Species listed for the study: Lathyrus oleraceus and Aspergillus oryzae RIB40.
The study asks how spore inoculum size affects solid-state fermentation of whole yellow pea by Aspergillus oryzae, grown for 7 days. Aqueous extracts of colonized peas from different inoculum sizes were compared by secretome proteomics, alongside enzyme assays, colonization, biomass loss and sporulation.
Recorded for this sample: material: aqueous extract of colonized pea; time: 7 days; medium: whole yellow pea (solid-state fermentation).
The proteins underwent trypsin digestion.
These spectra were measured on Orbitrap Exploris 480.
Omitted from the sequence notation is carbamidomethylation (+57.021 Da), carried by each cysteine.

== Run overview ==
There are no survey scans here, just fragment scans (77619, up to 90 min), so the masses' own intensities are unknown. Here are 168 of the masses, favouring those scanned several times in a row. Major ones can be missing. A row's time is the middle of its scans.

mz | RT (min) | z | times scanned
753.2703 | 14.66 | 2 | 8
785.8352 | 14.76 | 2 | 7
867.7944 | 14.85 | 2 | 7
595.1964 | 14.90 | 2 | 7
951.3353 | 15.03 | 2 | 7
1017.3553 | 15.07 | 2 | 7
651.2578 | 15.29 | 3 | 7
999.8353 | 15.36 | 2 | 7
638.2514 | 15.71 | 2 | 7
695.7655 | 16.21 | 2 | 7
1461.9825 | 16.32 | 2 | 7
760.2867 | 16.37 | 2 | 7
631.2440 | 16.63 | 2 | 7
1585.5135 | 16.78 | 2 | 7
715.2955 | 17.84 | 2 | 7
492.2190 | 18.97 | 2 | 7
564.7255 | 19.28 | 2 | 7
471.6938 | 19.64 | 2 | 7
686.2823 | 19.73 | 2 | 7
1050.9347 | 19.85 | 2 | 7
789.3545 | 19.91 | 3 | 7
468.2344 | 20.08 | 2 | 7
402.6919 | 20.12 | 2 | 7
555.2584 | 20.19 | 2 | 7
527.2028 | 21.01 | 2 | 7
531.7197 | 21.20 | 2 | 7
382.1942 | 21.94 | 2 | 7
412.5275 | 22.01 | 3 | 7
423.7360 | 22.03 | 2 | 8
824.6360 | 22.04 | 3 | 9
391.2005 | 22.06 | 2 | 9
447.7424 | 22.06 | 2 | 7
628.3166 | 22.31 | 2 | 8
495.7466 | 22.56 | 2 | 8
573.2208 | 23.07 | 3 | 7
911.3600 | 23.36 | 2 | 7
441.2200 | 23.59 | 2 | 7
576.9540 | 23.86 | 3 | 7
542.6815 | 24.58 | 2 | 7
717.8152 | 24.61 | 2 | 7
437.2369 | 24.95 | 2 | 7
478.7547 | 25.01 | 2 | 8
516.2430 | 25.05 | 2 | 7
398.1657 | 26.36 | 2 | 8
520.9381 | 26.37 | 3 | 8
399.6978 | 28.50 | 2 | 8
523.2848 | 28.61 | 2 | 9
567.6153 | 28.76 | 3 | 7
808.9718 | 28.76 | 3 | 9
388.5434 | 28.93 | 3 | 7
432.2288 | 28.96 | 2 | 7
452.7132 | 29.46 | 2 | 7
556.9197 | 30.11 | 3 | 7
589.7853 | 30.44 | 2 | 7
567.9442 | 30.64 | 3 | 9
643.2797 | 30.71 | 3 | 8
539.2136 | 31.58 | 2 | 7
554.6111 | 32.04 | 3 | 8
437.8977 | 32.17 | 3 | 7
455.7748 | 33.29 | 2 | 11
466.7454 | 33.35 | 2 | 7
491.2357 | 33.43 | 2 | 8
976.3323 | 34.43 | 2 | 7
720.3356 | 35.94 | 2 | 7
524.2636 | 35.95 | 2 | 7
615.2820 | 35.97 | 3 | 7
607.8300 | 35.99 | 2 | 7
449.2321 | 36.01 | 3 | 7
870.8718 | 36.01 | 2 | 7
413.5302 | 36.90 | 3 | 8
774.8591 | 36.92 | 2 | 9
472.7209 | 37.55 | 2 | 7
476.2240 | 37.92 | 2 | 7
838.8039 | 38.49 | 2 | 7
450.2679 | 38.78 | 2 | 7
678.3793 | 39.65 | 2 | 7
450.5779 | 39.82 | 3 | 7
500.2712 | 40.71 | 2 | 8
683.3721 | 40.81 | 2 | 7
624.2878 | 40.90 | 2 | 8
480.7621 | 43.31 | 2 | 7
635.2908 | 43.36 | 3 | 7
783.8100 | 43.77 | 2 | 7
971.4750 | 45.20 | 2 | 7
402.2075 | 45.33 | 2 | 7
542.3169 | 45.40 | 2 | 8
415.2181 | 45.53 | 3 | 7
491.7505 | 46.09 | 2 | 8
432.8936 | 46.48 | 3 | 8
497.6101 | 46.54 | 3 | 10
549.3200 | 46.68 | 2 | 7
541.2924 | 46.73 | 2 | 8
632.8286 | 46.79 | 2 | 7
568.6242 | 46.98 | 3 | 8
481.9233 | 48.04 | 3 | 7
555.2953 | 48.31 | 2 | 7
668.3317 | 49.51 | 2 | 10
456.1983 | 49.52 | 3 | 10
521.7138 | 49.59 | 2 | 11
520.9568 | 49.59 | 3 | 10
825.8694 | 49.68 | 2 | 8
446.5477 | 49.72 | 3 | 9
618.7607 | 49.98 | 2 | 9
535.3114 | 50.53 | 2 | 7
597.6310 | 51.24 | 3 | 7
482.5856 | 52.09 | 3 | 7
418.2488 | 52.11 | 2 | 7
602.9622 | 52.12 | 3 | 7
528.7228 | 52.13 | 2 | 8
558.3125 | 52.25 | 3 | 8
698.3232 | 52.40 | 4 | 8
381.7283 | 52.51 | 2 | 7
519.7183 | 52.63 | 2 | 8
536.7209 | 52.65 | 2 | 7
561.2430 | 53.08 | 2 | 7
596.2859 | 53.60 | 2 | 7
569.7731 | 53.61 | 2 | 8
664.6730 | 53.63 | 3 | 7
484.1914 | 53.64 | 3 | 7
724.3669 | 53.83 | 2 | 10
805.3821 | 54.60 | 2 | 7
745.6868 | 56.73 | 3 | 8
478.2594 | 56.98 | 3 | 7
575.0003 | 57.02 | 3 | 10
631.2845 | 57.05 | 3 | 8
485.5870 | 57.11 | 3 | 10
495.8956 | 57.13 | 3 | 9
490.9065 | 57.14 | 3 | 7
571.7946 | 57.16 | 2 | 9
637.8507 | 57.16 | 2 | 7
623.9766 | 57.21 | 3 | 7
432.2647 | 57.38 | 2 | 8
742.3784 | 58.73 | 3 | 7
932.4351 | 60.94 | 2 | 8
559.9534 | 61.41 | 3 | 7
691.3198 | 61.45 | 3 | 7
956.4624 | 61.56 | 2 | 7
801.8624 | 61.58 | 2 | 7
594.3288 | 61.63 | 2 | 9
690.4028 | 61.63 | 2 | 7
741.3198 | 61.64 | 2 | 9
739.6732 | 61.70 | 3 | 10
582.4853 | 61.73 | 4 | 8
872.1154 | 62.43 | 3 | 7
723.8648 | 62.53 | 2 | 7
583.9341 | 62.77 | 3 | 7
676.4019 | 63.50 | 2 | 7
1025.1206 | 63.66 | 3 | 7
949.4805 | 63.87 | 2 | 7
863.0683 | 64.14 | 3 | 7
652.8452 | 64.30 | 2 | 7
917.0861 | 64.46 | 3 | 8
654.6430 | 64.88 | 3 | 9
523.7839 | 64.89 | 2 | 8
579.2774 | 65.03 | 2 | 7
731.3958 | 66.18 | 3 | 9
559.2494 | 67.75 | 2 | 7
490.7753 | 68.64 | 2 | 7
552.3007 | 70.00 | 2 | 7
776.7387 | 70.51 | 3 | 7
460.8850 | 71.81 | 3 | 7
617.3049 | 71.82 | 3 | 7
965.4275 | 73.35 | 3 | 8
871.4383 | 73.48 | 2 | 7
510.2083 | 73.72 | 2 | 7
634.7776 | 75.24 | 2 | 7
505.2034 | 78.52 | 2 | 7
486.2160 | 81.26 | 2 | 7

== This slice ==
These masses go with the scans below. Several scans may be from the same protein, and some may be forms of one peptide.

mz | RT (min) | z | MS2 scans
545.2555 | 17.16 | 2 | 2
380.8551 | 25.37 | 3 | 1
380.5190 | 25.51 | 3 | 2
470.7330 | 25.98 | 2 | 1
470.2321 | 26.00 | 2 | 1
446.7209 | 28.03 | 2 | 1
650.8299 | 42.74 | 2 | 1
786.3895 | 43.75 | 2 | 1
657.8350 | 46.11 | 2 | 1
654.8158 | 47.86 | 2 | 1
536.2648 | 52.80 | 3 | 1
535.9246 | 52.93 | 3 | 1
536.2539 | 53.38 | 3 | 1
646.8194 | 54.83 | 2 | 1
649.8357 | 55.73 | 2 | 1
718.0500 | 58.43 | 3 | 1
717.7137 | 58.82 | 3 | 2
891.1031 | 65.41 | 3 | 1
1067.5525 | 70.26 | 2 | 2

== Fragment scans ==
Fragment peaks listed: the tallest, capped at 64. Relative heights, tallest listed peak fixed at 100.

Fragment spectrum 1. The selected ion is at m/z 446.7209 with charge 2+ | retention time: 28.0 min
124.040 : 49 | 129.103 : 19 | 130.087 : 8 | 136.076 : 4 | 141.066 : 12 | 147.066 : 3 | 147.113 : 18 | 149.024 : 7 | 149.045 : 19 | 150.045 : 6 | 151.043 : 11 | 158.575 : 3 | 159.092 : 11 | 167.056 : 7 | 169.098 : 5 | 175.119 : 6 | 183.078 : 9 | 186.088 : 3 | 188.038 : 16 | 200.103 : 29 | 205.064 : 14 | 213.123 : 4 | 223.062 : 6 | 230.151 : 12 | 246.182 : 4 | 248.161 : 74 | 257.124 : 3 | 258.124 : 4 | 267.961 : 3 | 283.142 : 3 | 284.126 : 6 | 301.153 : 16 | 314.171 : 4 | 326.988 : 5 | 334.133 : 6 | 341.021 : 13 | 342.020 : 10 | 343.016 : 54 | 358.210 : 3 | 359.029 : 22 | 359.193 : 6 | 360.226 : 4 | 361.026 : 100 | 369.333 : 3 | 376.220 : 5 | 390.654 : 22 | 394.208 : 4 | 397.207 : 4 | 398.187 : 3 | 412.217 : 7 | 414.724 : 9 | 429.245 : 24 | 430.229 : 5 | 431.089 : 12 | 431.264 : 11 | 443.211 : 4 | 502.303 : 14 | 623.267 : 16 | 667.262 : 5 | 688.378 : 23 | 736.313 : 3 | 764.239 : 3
ID: GM[Oxidation]WAANVK - 0.90
Source protein: DNA, SC005 (AO090005000064, Q2UTD2)
Peak assignments: y1 at 147.113, y2 at 246.182, y3 at 360.226, y4 at 431.264, y5 at 502.303, y6 at 688.378, b2 at 205.064, y1-H2O at 129.103, y1-NH3 at 130.087, b2-CH4SO at 141.066, b4-CH4SO at 398.187, p-CH4SO++ at 414.724, imm. W at 159.092

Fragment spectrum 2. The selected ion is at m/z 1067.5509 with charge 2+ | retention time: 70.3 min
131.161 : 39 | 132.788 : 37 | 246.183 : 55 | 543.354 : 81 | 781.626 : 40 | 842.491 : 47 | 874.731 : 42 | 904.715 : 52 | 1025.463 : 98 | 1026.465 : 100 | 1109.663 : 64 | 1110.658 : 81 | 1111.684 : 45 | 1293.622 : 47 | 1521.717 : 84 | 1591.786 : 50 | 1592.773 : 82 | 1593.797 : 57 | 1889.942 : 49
ID: [Gln->pyro-Glu]-QLIDRDDADGPLVEAPSLVK - 0.60 or something unlisted - 0.40
Source protein: DNA, SC005 (AO090005000064, Q2UTD2), if the peptide is right
Peak assignments: y2 at 246.183, y5 at 543.354, y11 at 1109.663, b9 at 1025.463, b15 at 1591.786, b9 isotope at 1026.465, y11 isotope at 1110.658

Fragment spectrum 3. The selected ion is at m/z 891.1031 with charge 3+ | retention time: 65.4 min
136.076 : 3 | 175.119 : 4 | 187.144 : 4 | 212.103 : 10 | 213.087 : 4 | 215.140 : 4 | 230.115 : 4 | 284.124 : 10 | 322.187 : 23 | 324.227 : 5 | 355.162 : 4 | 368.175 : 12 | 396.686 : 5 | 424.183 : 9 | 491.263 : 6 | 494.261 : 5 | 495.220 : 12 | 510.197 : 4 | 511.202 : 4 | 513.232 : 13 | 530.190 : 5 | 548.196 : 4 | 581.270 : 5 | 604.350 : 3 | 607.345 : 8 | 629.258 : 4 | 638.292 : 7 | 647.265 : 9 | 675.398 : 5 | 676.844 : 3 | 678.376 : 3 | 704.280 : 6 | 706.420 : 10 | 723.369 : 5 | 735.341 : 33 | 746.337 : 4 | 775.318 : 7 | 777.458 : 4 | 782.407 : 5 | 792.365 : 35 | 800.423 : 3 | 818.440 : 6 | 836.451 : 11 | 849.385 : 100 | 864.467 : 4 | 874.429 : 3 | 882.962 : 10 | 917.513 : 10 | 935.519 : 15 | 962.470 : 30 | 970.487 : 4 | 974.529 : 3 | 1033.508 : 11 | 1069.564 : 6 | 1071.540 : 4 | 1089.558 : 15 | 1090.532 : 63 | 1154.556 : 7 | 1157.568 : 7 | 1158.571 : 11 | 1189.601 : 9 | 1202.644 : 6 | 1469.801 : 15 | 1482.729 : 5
ID: ASAPDAPLLVSGDSSNVGALGGPGGSDFR - 0.99
Source protein: DNA, SC005 (AO090005000064, Q2UTD2)
Peak assignments: y1 at 175.119, y2 at 322.187, y5 at 581.270, y6 at 638.292, y7 at 735.341, y7++ at 368.175, y8 at 792.365, y8++ at 396.686, y9 at 849.385, y10 at 962.470, y11 at 1033.508, y12 at 1090.532, y13 at 1189.601, b3 at 230.115, b6 at 513.232, b8 at 723.369, b9 at 836.451, b10 at 935.519, y23-NH3++ at 1071.540, b3-H2O at 212.103, b5-H2O at 424.183, b6-H2O at 495.220, b9-H2O at 818.440, b10-H2O at 917.513, int(PD) at 213.087, int(APD) at 284.124, int(PLL) at 324.227, int(APDA) at 355.162, int(PDAPL) at 494.261, int(PDAPLL) at 607.345

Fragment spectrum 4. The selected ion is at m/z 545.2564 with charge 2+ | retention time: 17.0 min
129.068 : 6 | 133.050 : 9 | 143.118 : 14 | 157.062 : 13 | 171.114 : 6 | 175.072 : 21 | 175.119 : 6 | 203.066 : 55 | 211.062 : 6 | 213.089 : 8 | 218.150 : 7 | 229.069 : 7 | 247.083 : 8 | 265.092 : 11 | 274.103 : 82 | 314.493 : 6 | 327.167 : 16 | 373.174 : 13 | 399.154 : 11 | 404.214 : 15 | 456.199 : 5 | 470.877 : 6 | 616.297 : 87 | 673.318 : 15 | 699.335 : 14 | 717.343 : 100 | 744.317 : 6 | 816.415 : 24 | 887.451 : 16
ID: SDAVTPDGEAK - 0.99
Source protein: DNA, SC005 (AO090005000064, Q2UTD2)
Peak assignments: y2 at 218.150, y4 at 404.214, y6 at 616.297, y7 at 717.343, y8 at 816.415, y9 at 887.451, b2 at 203.066, b3 at 274.103, b4 at 373.174, y7-H2O at 699.335, a2 at 175.072, int(AV-CO) at 143.118, int(AV) at 171.114, int(PD) at 213.089, int(PDGE) at 399.154

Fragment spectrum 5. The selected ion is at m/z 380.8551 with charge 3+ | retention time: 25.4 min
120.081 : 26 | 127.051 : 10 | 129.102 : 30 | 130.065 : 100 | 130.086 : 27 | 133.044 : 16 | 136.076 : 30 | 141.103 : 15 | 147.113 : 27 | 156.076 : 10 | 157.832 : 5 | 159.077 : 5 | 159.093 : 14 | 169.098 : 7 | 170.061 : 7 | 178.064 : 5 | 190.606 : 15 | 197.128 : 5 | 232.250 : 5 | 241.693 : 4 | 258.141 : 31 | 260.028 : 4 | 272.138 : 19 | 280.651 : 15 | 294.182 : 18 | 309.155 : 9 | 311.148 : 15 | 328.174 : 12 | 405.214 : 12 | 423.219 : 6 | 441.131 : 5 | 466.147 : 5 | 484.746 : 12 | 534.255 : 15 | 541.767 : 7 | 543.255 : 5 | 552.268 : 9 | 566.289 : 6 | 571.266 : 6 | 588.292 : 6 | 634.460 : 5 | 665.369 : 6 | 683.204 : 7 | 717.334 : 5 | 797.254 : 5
ID: GNRPYEEFK via the M+1 peak - 0.99
Source protein: DNA, SC005 (AO090005000385, Q2USL0)
Peak assignments: y1 at 147.113, y2 at 294.182, y4 at 552.268, y7++ at 484.746, y8++ at 541.767, b3 at 328.174, b5 at 588.292, b6 at 717.334, y1-H2O at 129.102, y1-NH3 at 130.086, y3-H2O at 405.214, y4-H2O at 534.255, b3-NH3 at 311.148, b3-NH3++ at 156.076, b5-NH3 at 571.266, imm. F at 120.081, imm. Y at 136.076

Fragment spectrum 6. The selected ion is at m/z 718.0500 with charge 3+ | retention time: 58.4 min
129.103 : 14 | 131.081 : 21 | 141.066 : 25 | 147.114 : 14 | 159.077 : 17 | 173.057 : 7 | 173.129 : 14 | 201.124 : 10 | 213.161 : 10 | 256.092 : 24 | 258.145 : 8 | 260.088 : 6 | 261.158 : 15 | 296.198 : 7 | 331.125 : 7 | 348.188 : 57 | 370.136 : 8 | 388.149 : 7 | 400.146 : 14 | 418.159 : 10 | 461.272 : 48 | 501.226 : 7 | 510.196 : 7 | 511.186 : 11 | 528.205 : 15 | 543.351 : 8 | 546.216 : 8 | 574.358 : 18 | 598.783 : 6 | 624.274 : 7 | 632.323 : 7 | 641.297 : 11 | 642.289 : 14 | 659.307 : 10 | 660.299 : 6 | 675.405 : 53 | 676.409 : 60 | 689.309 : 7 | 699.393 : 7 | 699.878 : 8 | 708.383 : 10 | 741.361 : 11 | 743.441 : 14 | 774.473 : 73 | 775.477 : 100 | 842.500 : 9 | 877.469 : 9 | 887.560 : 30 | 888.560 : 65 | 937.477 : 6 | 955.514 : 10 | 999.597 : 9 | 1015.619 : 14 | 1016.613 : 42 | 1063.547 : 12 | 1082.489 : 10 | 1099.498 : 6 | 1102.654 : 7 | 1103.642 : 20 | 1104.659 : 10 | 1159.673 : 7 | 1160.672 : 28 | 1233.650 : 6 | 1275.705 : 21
ID: QLIDRDDADGPLVEAPSLVK via the M+1 peak - 0.80 or something unlisted - 0.20
Source protein: DNA, SC005 (AO090005000064, Q2UTD2), if the peptide is right
Peak assignments: y1 at 147.114, y5 at 543.351, y7 at 743.441, y8 at 842.500, y18++ at 955.514, b10 at 1099.498, b11++ at 598.783, y1-H2O at 129.103, b10-NH3 at 1082.489

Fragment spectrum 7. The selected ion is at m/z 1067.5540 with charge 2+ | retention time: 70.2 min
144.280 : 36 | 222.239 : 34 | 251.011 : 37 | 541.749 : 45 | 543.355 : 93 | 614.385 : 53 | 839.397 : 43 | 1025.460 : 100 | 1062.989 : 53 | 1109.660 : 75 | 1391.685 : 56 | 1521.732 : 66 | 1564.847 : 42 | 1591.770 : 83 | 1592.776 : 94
ID: [Gln->pyro-Glu]-QLIDRDDADGPLVEAPSLVK - 0.90
Source protein: DNA, SC005 (AO090005000064, Q2UTD2)
Peak assignments: y5 at 543.355, y6 at 614.385, y11 at 1109.660, b7 at 839.397, b9 at 1025.460, b10++ at 541.749, b13 at 1391.685, b15 at 1591.770, b15 isotope at 1592.776

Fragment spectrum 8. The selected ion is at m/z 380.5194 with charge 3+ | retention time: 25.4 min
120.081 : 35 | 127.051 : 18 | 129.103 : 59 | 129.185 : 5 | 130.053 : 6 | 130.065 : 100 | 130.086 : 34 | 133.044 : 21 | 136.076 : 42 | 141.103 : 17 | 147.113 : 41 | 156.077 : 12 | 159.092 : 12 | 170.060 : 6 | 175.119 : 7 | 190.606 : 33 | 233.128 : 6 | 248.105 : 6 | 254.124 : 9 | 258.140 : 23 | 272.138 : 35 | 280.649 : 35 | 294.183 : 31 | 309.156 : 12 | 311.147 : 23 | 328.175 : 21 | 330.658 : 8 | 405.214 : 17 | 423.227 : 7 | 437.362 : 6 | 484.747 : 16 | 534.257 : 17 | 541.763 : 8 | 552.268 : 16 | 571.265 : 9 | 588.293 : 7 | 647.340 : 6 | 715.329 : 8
ID: GNRPYEEFK - 0.99
Source protein: DNA, SC005 (AO090005000385, Q2USL0)
Peak assignments: y1 at 147.113, y2 at 294.183, y3 at 423.227, y4 at 552.268, y5 at 715.329, y7++ at 484.747, y8++ at 541.763, b3 at 328.175, b5 at 588.293, y1-H2O at 129.103, y1-NH3 at 130.086, y3-H2O at 405.214, y4-H2O at 534.257, b3-NH3 at 311.147, b3-NH3++ at 156.077, b5-NH3 at 571.265, imm. F at 120.081, imm. Y at 136.076

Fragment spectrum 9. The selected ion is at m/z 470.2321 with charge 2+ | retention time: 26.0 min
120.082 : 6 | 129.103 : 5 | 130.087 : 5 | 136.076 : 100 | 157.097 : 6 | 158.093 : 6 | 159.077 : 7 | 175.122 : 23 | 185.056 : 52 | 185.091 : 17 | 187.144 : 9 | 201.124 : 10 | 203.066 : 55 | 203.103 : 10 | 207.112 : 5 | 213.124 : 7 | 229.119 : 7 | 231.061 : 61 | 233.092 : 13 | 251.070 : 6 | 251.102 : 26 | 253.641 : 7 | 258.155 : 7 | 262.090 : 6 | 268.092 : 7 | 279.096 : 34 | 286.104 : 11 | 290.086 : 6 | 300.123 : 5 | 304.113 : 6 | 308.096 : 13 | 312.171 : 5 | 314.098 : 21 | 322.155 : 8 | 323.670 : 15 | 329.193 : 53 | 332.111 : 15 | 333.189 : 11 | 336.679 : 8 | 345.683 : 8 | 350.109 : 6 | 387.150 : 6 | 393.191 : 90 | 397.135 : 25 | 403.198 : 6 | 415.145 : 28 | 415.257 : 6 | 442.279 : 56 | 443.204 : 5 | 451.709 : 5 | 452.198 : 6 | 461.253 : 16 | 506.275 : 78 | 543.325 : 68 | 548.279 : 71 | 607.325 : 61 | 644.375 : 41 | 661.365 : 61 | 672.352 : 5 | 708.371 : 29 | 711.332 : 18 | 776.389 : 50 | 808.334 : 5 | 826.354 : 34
ID: YDLSQASR - 0.90
Source protein: DNA, SC005 (AO090005000385, Q2USL0)
Peak assignments: y3 at 333.189, y4 at 461.253, y5 at 548.279, y6 at 661.365, y7 at 776.389, b2 at 279.096, y1-NH3 at 158.093, a2 at 251.102, imm. Y at 136.076
Probable second peptide in the scan: DDTTIAM[Oxidation]R (2+, m/z 469.71): b2 at 231.061, y2 at 322.155, b3 at 332.111, y3 at 393.191, y4 at 506.275, y5 at 607.325, y6 at 708.371

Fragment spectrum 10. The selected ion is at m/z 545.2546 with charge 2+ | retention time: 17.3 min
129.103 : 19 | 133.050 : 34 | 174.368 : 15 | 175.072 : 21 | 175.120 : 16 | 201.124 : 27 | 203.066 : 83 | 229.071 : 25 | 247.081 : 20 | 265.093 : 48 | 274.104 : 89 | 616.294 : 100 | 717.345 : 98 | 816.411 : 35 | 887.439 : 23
The same precursor as scan 4 and at about the same time. Shared peaks include scan 4's b2, b3, y6, y7, y8 and y9.
ID: SDAVTPDGEAK - 0.90
Source protein: DNA, SC005 (AO090005000064, Q2UTD2)
Peak assignments: y6 at 616.294, y7 at 717.345, y8 at 816.411, y9 at 887.439, b2 at 203.066, b3 at 274.104, y1-H2O at 129.103, y2-NH3 at 201.124, a2 at 175.072

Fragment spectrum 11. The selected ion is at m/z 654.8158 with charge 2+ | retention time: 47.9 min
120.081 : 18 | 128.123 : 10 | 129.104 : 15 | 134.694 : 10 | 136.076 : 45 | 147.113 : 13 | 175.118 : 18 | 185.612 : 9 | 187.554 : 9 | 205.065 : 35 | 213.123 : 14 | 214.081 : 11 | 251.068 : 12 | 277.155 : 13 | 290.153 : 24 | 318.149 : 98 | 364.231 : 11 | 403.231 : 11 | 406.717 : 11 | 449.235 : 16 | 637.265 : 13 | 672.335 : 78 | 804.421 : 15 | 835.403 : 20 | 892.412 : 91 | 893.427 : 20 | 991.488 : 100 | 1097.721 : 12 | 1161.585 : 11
ID: M[Oxidation]GIVGYPGDLDR - 0.99
Source protein: DNA, SC005 (AO090005000385, Q2USL0)
Peak assignments: y1 at 175.118, y3 at 403.231, y6 at 672.335, y7 at 835.403, y8 at 892.412, y9 at 991.488, y11 at 1161.585, b2 at 205.065, b3 at 318.149, a3 at 290.153, imm. Y at 136.076

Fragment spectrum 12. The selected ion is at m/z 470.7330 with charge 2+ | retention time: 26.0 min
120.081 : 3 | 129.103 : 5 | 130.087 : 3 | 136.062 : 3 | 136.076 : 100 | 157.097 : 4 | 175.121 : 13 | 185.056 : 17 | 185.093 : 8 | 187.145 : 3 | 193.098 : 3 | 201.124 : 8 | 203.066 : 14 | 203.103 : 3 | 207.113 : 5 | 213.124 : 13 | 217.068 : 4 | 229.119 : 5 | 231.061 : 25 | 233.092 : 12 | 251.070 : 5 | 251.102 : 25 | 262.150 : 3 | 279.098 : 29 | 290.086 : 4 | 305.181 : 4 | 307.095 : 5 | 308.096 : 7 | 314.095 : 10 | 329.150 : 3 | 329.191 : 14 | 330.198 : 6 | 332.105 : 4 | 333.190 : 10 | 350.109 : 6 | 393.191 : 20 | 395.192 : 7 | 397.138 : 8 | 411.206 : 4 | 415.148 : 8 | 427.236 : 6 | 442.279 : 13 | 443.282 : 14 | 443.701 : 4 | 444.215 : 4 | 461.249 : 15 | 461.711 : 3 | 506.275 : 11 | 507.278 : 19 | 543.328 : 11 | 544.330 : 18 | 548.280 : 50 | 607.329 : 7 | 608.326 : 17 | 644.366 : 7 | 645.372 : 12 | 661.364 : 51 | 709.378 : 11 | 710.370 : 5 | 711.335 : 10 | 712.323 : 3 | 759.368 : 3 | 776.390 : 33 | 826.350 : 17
ID: YDLSQASR via the M+1 peak - 0.99
Source protein: DNA, SC005 (AO090005000385, Q2USL0)
Peak assignments: y1 at 175.121, y2 at 262.150, y3 at 333.190, y4 at 461.249, y5 at 548.280, y6 at 661.364, y7 at 776.390, b2 at 279.098, y4-NH3 at 444.215, y7-NH3 at 759.368, a2 at 251.102, p-NH3++ at 461.711, int(LS) at 201.124, int(DL) at 229.119, imm. Y at 136.076

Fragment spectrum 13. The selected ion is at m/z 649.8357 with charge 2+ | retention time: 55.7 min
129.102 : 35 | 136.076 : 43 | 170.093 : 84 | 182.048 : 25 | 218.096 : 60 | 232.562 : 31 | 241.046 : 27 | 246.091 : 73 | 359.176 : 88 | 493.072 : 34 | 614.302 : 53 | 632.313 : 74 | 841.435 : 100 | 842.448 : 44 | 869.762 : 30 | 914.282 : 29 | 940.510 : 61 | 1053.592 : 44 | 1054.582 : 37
ID: NMLVYEISTTK - 0.90
Source protein: DNA, SC005 (AO090005000385, Q2USL0)
Peak assignments: y7 at 841.435, y8 at 940.510, y9 at 1053.592, b2 at 246.091, b3 at 359.176, y1-H2O at 129.102, a2 at 218.096, imm. Y at 136.076

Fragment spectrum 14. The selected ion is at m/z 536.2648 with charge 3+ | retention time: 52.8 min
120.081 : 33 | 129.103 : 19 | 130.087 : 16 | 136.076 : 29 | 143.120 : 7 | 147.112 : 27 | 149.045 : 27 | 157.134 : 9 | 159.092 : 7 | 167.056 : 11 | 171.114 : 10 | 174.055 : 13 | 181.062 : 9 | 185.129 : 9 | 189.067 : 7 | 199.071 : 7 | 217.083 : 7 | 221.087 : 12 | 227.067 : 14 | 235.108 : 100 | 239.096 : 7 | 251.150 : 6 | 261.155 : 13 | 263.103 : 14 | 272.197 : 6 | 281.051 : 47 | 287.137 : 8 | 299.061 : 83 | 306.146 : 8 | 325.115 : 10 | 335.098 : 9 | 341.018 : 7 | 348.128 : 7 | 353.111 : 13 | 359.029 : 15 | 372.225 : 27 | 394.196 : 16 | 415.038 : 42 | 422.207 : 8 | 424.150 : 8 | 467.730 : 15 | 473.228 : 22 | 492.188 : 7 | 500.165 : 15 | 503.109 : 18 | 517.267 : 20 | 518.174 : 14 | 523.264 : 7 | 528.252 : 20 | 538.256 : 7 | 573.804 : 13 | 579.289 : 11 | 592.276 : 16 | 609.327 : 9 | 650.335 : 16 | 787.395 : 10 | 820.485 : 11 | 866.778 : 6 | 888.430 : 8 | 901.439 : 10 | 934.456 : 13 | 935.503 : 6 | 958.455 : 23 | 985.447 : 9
ID: EDGSAIVFHAFNNGK via the M+1 peak - 0.90
Source protein: DNA, SC005 (AO090005000064, Q2UTD2)
Peak assignments: y1 at 147.112, y5 at 579.289, y6 at 650.335, y7 at 787.395, y7++ at 394.196, y8 at 934.456, y8++ at 467.730, y9++ at 517.267, y10++ at 573.804, y11++ at 609.327, y1-H2O at 129.103, y1-NH3 at 130.087, b2-H2O at 227.067, a2 at 217.083, imm. F at 120.081

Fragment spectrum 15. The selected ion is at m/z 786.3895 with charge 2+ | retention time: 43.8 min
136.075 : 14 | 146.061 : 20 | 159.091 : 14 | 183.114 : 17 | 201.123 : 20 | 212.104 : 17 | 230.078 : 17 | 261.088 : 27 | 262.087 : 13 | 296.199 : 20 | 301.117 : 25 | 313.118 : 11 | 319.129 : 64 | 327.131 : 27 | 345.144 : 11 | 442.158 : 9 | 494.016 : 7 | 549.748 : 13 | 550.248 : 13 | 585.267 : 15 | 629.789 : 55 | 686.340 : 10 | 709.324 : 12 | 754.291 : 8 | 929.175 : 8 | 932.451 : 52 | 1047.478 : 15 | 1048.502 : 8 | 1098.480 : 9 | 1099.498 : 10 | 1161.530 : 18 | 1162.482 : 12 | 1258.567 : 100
ID: VTIPNDPERPYEAA - 0.90
Source protein: DNA, SC005 (AO090005000385, Q2USL0)
Peak assignments: y5 at 550.248, y8 at 932.451, y9 at 1047.478, y10 at 1161.530, y11 at 1258.567, y11++ at 629.789, y12++ at 686.340, b2 at 201.123, b2-H2O at 183.114, b3-H2O at 296.199, int(PN) at 212.104, int(ND) at 230.078, int(PND) at 327.131, int(PNDPER) at 709.324, imm. Y at 136.075

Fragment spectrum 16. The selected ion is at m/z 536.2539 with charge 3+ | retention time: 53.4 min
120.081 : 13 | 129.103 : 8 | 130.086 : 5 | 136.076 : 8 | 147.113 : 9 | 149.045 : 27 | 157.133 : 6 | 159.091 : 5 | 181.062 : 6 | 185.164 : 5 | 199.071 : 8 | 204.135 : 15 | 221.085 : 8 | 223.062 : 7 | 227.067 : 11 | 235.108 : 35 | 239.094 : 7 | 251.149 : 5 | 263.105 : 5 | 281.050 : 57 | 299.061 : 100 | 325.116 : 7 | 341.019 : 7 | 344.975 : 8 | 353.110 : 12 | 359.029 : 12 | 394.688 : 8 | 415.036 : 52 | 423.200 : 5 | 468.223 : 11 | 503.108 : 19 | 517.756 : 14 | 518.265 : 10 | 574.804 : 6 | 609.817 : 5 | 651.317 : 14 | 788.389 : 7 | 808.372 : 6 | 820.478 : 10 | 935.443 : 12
ID: EDGSAIVFHAFNN[Deamidated]GK - 0.95 or EDGSAIVFHAFN[Deamidated]NGK - 0.05
The peaks do not settle the modification site.
Source protein: DNA, SC005 (AO090005000064, Q2UTD2)
Peak assignments (best match): y1 at 147.113, y2 at 204.135, y6 at 651.317, y7++ at 394.688, y8 at 935.443, y8++ at 468.223, y9++ at 517.756, y11++ at 609.817, y1-H2O at 129.103, y1-NH3 at 130.086, b2-H2O at 227.067, imm. F at 120.081

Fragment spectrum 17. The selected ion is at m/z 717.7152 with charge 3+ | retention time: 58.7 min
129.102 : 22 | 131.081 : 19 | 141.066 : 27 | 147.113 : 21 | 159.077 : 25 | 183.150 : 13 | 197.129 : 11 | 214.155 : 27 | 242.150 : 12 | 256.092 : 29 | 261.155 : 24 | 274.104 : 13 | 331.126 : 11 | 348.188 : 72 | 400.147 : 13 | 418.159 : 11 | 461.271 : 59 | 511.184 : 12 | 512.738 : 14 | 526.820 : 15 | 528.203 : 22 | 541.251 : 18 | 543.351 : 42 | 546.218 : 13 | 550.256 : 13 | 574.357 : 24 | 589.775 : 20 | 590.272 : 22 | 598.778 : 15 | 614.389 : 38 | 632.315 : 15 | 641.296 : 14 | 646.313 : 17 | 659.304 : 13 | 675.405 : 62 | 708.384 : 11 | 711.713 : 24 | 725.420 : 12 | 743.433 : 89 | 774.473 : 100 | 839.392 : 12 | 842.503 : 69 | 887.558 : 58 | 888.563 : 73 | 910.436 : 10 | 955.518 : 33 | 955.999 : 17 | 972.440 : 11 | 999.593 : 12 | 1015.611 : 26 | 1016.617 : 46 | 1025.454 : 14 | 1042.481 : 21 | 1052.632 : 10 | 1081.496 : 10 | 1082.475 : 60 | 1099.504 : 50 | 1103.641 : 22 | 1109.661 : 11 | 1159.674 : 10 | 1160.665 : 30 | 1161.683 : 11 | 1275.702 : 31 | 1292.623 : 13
Compared with scan 7, the neutral mass is about 17.03 Da heavier. Recurring here: that scan's y5, y6 and y11. Moved by the same mass, divided by the ion's charge: that scan's b9 to 1042.481, b10++ to 550.256.
ID: QLIDRDDADGPLVEAPSLVK - 0.90
Source protein: DNA, SC005 (AO090005000064, Q2UTD2)
Peak assignments: y1 at 147.113, y5 at 543.351, y6 at 614.389, y7 at 743.433, y8 at 842.503, y10 at 1052.632, y10++ at 526.820, y11 at 1109.661, b2 at 242.150, b9 at 1042.481, b10 at 1099.504, b10++ at 550.256, b11++ at 598.778, y1-H2O at 129.102, y7-H2O at 725.420, b7-NH3 at 839.392, b8-NH3 at 910.436, b9-NH3 at 1025.454, b9-H2O++ at 512.738, b10-H2O at 1081.496, b10-NH3 at 1082.475, b10-H2O++ at 541.251, b11-H2O++ at 589.775, b11-NH3++ at 590.272, b12-NH3 at 1292.623, b12-H2O++ at 646.313, a2 at 214.155, p-H2O+++ at 711.713
Probable second peptide in the scan: GTDGSQIVTILSNK (2+, m/z 716.88): b2 at 159.077, y2 at 261.155, b3 at 274.104, b4 at 331.126, y3 at 348.188, b5 at 418.159, y4 at 461.271, b6 at 546.218, y5 at 574.357, b7 at 659.304, y6 at 675.405, y7 at 774.473, y8 at 887.558, y9 at 1015.611, y11 at 1159.674

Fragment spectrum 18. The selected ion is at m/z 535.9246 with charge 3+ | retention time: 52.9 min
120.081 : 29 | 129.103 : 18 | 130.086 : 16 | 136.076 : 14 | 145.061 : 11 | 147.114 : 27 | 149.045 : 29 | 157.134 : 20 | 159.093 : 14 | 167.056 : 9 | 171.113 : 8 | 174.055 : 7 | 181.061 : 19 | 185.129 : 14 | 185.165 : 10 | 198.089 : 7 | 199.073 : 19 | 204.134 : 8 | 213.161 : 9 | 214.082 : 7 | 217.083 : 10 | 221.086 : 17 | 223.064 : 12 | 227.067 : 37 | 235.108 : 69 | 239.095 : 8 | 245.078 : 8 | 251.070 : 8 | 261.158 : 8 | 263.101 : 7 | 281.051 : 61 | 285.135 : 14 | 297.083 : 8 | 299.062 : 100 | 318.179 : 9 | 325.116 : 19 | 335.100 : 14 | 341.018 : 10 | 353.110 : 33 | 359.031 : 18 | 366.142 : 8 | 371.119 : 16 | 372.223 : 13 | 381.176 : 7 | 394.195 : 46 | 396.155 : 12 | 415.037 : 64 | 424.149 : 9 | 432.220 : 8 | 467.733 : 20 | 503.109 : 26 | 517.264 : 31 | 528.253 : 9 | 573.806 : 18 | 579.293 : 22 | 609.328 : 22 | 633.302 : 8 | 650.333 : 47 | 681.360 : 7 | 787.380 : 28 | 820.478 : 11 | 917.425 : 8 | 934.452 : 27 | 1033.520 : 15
Against scan 16, this peptide measures about 0.99 Da lighter. Recurring here: that scan's y1 and y2. Shifted by that mass, divided by the ion's charge: that scan's y6 to 650.333, y7++ to 394.195, y8 to 934.452, y8++ to 467.733, y9++ to 517.264.
ID: EDGSAIVFHAFNNGK - 0.99
Source protein: DNA, SC005 (AO090005000064, Q2UTD2)
Peak assignments: y1 at 147.114, y2 at 204.134, y3 at 318.179, y4 at 432.220, y5 at 579.293, y6 at 650.333, y7 at 787.380, y7++ at 394.195, y8 at 934.452, y8++ at 467.733, y9 at 1033.520, y9++ at 517.264, y10++ at 573.806, y11++ at 609.328, y13++ at 681.360, b2 at 245.078, y1-H2O at 129.103, y1-NH3 at 130.086, y6-NH3 at 633.302, y8-NH3 at 917.425, b2-H2O at 227.067, b4-H2O at 371.119, a2 at 217.083, imm. F at 120.081

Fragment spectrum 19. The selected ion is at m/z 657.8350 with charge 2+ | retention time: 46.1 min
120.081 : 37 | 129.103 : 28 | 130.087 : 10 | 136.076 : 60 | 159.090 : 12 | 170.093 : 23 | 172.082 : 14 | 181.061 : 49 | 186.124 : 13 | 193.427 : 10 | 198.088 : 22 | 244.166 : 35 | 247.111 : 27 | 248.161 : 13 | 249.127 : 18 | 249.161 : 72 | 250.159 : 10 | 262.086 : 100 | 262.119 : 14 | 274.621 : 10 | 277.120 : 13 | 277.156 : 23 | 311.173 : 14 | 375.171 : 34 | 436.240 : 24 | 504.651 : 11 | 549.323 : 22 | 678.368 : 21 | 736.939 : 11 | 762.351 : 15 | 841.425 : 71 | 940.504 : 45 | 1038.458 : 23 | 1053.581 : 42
Relative to scan 13, the neutral mass is about 16.00 Da heavier. The peaks in common include scan 13's y7, y8 and y9. Shifted by that mass: scan 13's b2 to 262.086, b3 to 375.171.
ID: NM[Oxidation]LVYEISTTK - 0.99
Source protein: DNA, SC005 (AO090005000385, Q2USL0)
Peak assignments: y2 at 248.161, y4 at 436.240, y5 at 549.323, y6 at 678.368, y7 at 841.425, y8 at 940.504, y9 at 1053.581, b2 at 262.086, b3 at 375.171, y1-H2O at 129.103, y1-NH3 at 130.087, b2-CH4SO at 198.088, b3-CH4SO at 311.173, imm. Y at 136.076

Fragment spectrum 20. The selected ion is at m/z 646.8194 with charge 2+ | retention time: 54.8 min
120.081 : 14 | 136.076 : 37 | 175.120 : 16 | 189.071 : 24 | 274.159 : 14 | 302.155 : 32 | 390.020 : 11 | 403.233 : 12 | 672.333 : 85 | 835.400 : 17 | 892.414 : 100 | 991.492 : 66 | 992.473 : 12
Against scan 11, the neutral mass is about 15.99 Da lighter. The peaks in common include that scan's y1, y3, y6, y7, y8 and y9. Moved by the same mass: that scan's b2 to 189.071, b3 to 302.155.
ID: MGIVGYPGDLDR - 0.99
Source protein: DNA, SC005 (AO090005000385, Q2USL0)
Peak assignments: y1 at 175.120, y3 at 403.233, y6 at 672.333, y7 at 835.400, y8 at 892.414, y9 at 991.492, b2 at 189.071, b3 at 302.155, a3 at 274.159, imm. Y at 136.076

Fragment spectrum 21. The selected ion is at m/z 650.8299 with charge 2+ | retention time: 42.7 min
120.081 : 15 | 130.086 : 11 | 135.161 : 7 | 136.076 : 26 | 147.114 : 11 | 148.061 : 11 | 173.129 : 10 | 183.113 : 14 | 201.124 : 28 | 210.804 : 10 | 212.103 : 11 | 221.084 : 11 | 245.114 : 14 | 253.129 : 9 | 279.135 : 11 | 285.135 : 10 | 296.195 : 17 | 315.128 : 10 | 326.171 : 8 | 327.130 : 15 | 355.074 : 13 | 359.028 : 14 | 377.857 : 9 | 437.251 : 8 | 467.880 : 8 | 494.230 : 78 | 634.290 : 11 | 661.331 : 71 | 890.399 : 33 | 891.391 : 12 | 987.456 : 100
Compared with scan 15, this peptide measures about 271.12 Da lighter. Recurring here: scan 15's b2. Moved by the same mass, divided by the ion's charge: scan 15's y5 to 279.135 (y2 here), y8 to 661.331 (y5 here), y10 to 890.399 (y7 here), y11 to 987.456 (y8 here), y11++ to 494.230 (y8++ here).
ID: VTIPNDPERPY - 0.99
Source protein: DNA, SC005 (AO090005000385, Q2USL0)
Peak assignments: y2 at 279.135, y5 at 661.331, y7 at 890.399, y8 at 987.456, y8++ at 494.230, b2 at 201.124, b2-H2O at 183.113, b3-H2O at 296.195, a2 at 173.129, int(PN) at 212.103, int(PND) at 327.130, imm. Y at 136.076

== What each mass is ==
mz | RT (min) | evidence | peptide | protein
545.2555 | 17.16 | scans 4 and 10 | SDAVTPDGEAK | DNA, SC005 (Q2UTD2)
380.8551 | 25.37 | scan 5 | GNRPYEEFK via the M+1 peak | DNA, SC005 (Q2USL0)
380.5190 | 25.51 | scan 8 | GNRPYEEFK | DNA, SC005 (Q2USL0)
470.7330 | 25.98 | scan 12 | YDLSQASR via the M+1 peak | DNA, SC005 (Q2USL0)
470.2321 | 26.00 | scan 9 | YDLSQASR | DNA, SC005 (Q2USL0)
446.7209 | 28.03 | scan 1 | GM[Oxidation]WAANVK | DNA, SC005 (Q2UTD2)
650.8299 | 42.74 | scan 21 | VTIPNDPERPY | DNA, SC005 (Q2USL0)
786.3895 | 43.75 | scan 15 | VTIPNDPERPYEAA | DNA, SC005 (Q2USL0)
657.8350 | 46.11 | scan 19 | NM[Oxidation]LVYEISTTK | DNA, SC005 (Q2USL0)
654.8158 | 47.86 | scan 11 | M[Oxidation]GIVGYPGDLDR | DNA, SC005 (Q2USL0)
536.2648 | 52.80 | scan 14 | EDGSAIVFHAFNNGK via the M+1 peak | DNA, SC005 (Q2UTD2)
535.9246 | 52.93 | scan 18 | EDGSAIVFHAFNNGK | DNA, SC005 (Q2UTD2)
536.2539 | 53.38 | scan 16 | EDGSAIVFHAFNN[Deamidated]GK (site uncertain) | DNA, SC005 (Q2UTD2)
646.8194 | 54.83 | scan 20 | MGIVGYPGDLDR | DNA, SC005 (Q2USL0)
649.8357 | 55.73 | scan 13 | NMLVYEISTTK | DNA, SC005 (Q2USL0)
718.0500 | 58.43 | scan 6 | QLIDRDDADGPLVEAPSLVK via the M+1 peak (uncertain) | DNA, SC005 (Q2UTD2), if the peptide is right
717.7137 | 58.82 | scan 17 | QLIDRDDADGPLVEAPSLVK | DNA, SC005 (Q2UTD2)
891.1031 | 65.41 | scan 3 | ASAPDAPLLVSGDSSNVGALGGPGGSDFR | DNA, SC005 (Q2UTD2)
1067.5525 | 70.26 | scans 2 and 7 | [Gln->pyro-Glu]-QLIDRDDADGPLVEAPSLVK | DNA, SC005 (Q2UTD2)

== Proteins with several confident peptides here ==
- Scans 1, 3, 4, 7, 10, 14, 16, 17 and 18: 5 peptides of DNA, SC005 (AO090005000064, Q2UTD2). These scans cover residues 190-220, 256-299 and 306-313 of its 322 residues. Scans 2 and 6 may belong here too.
- Scans 5, 8, 9, 11, 12, 13, 15, 19, 20 and 21: 6 peptides of DNA, SC005 (AO090005000385, Q2USL0). These scans cover residues 117-137, 141-159 and 224-237 of its 620 residues.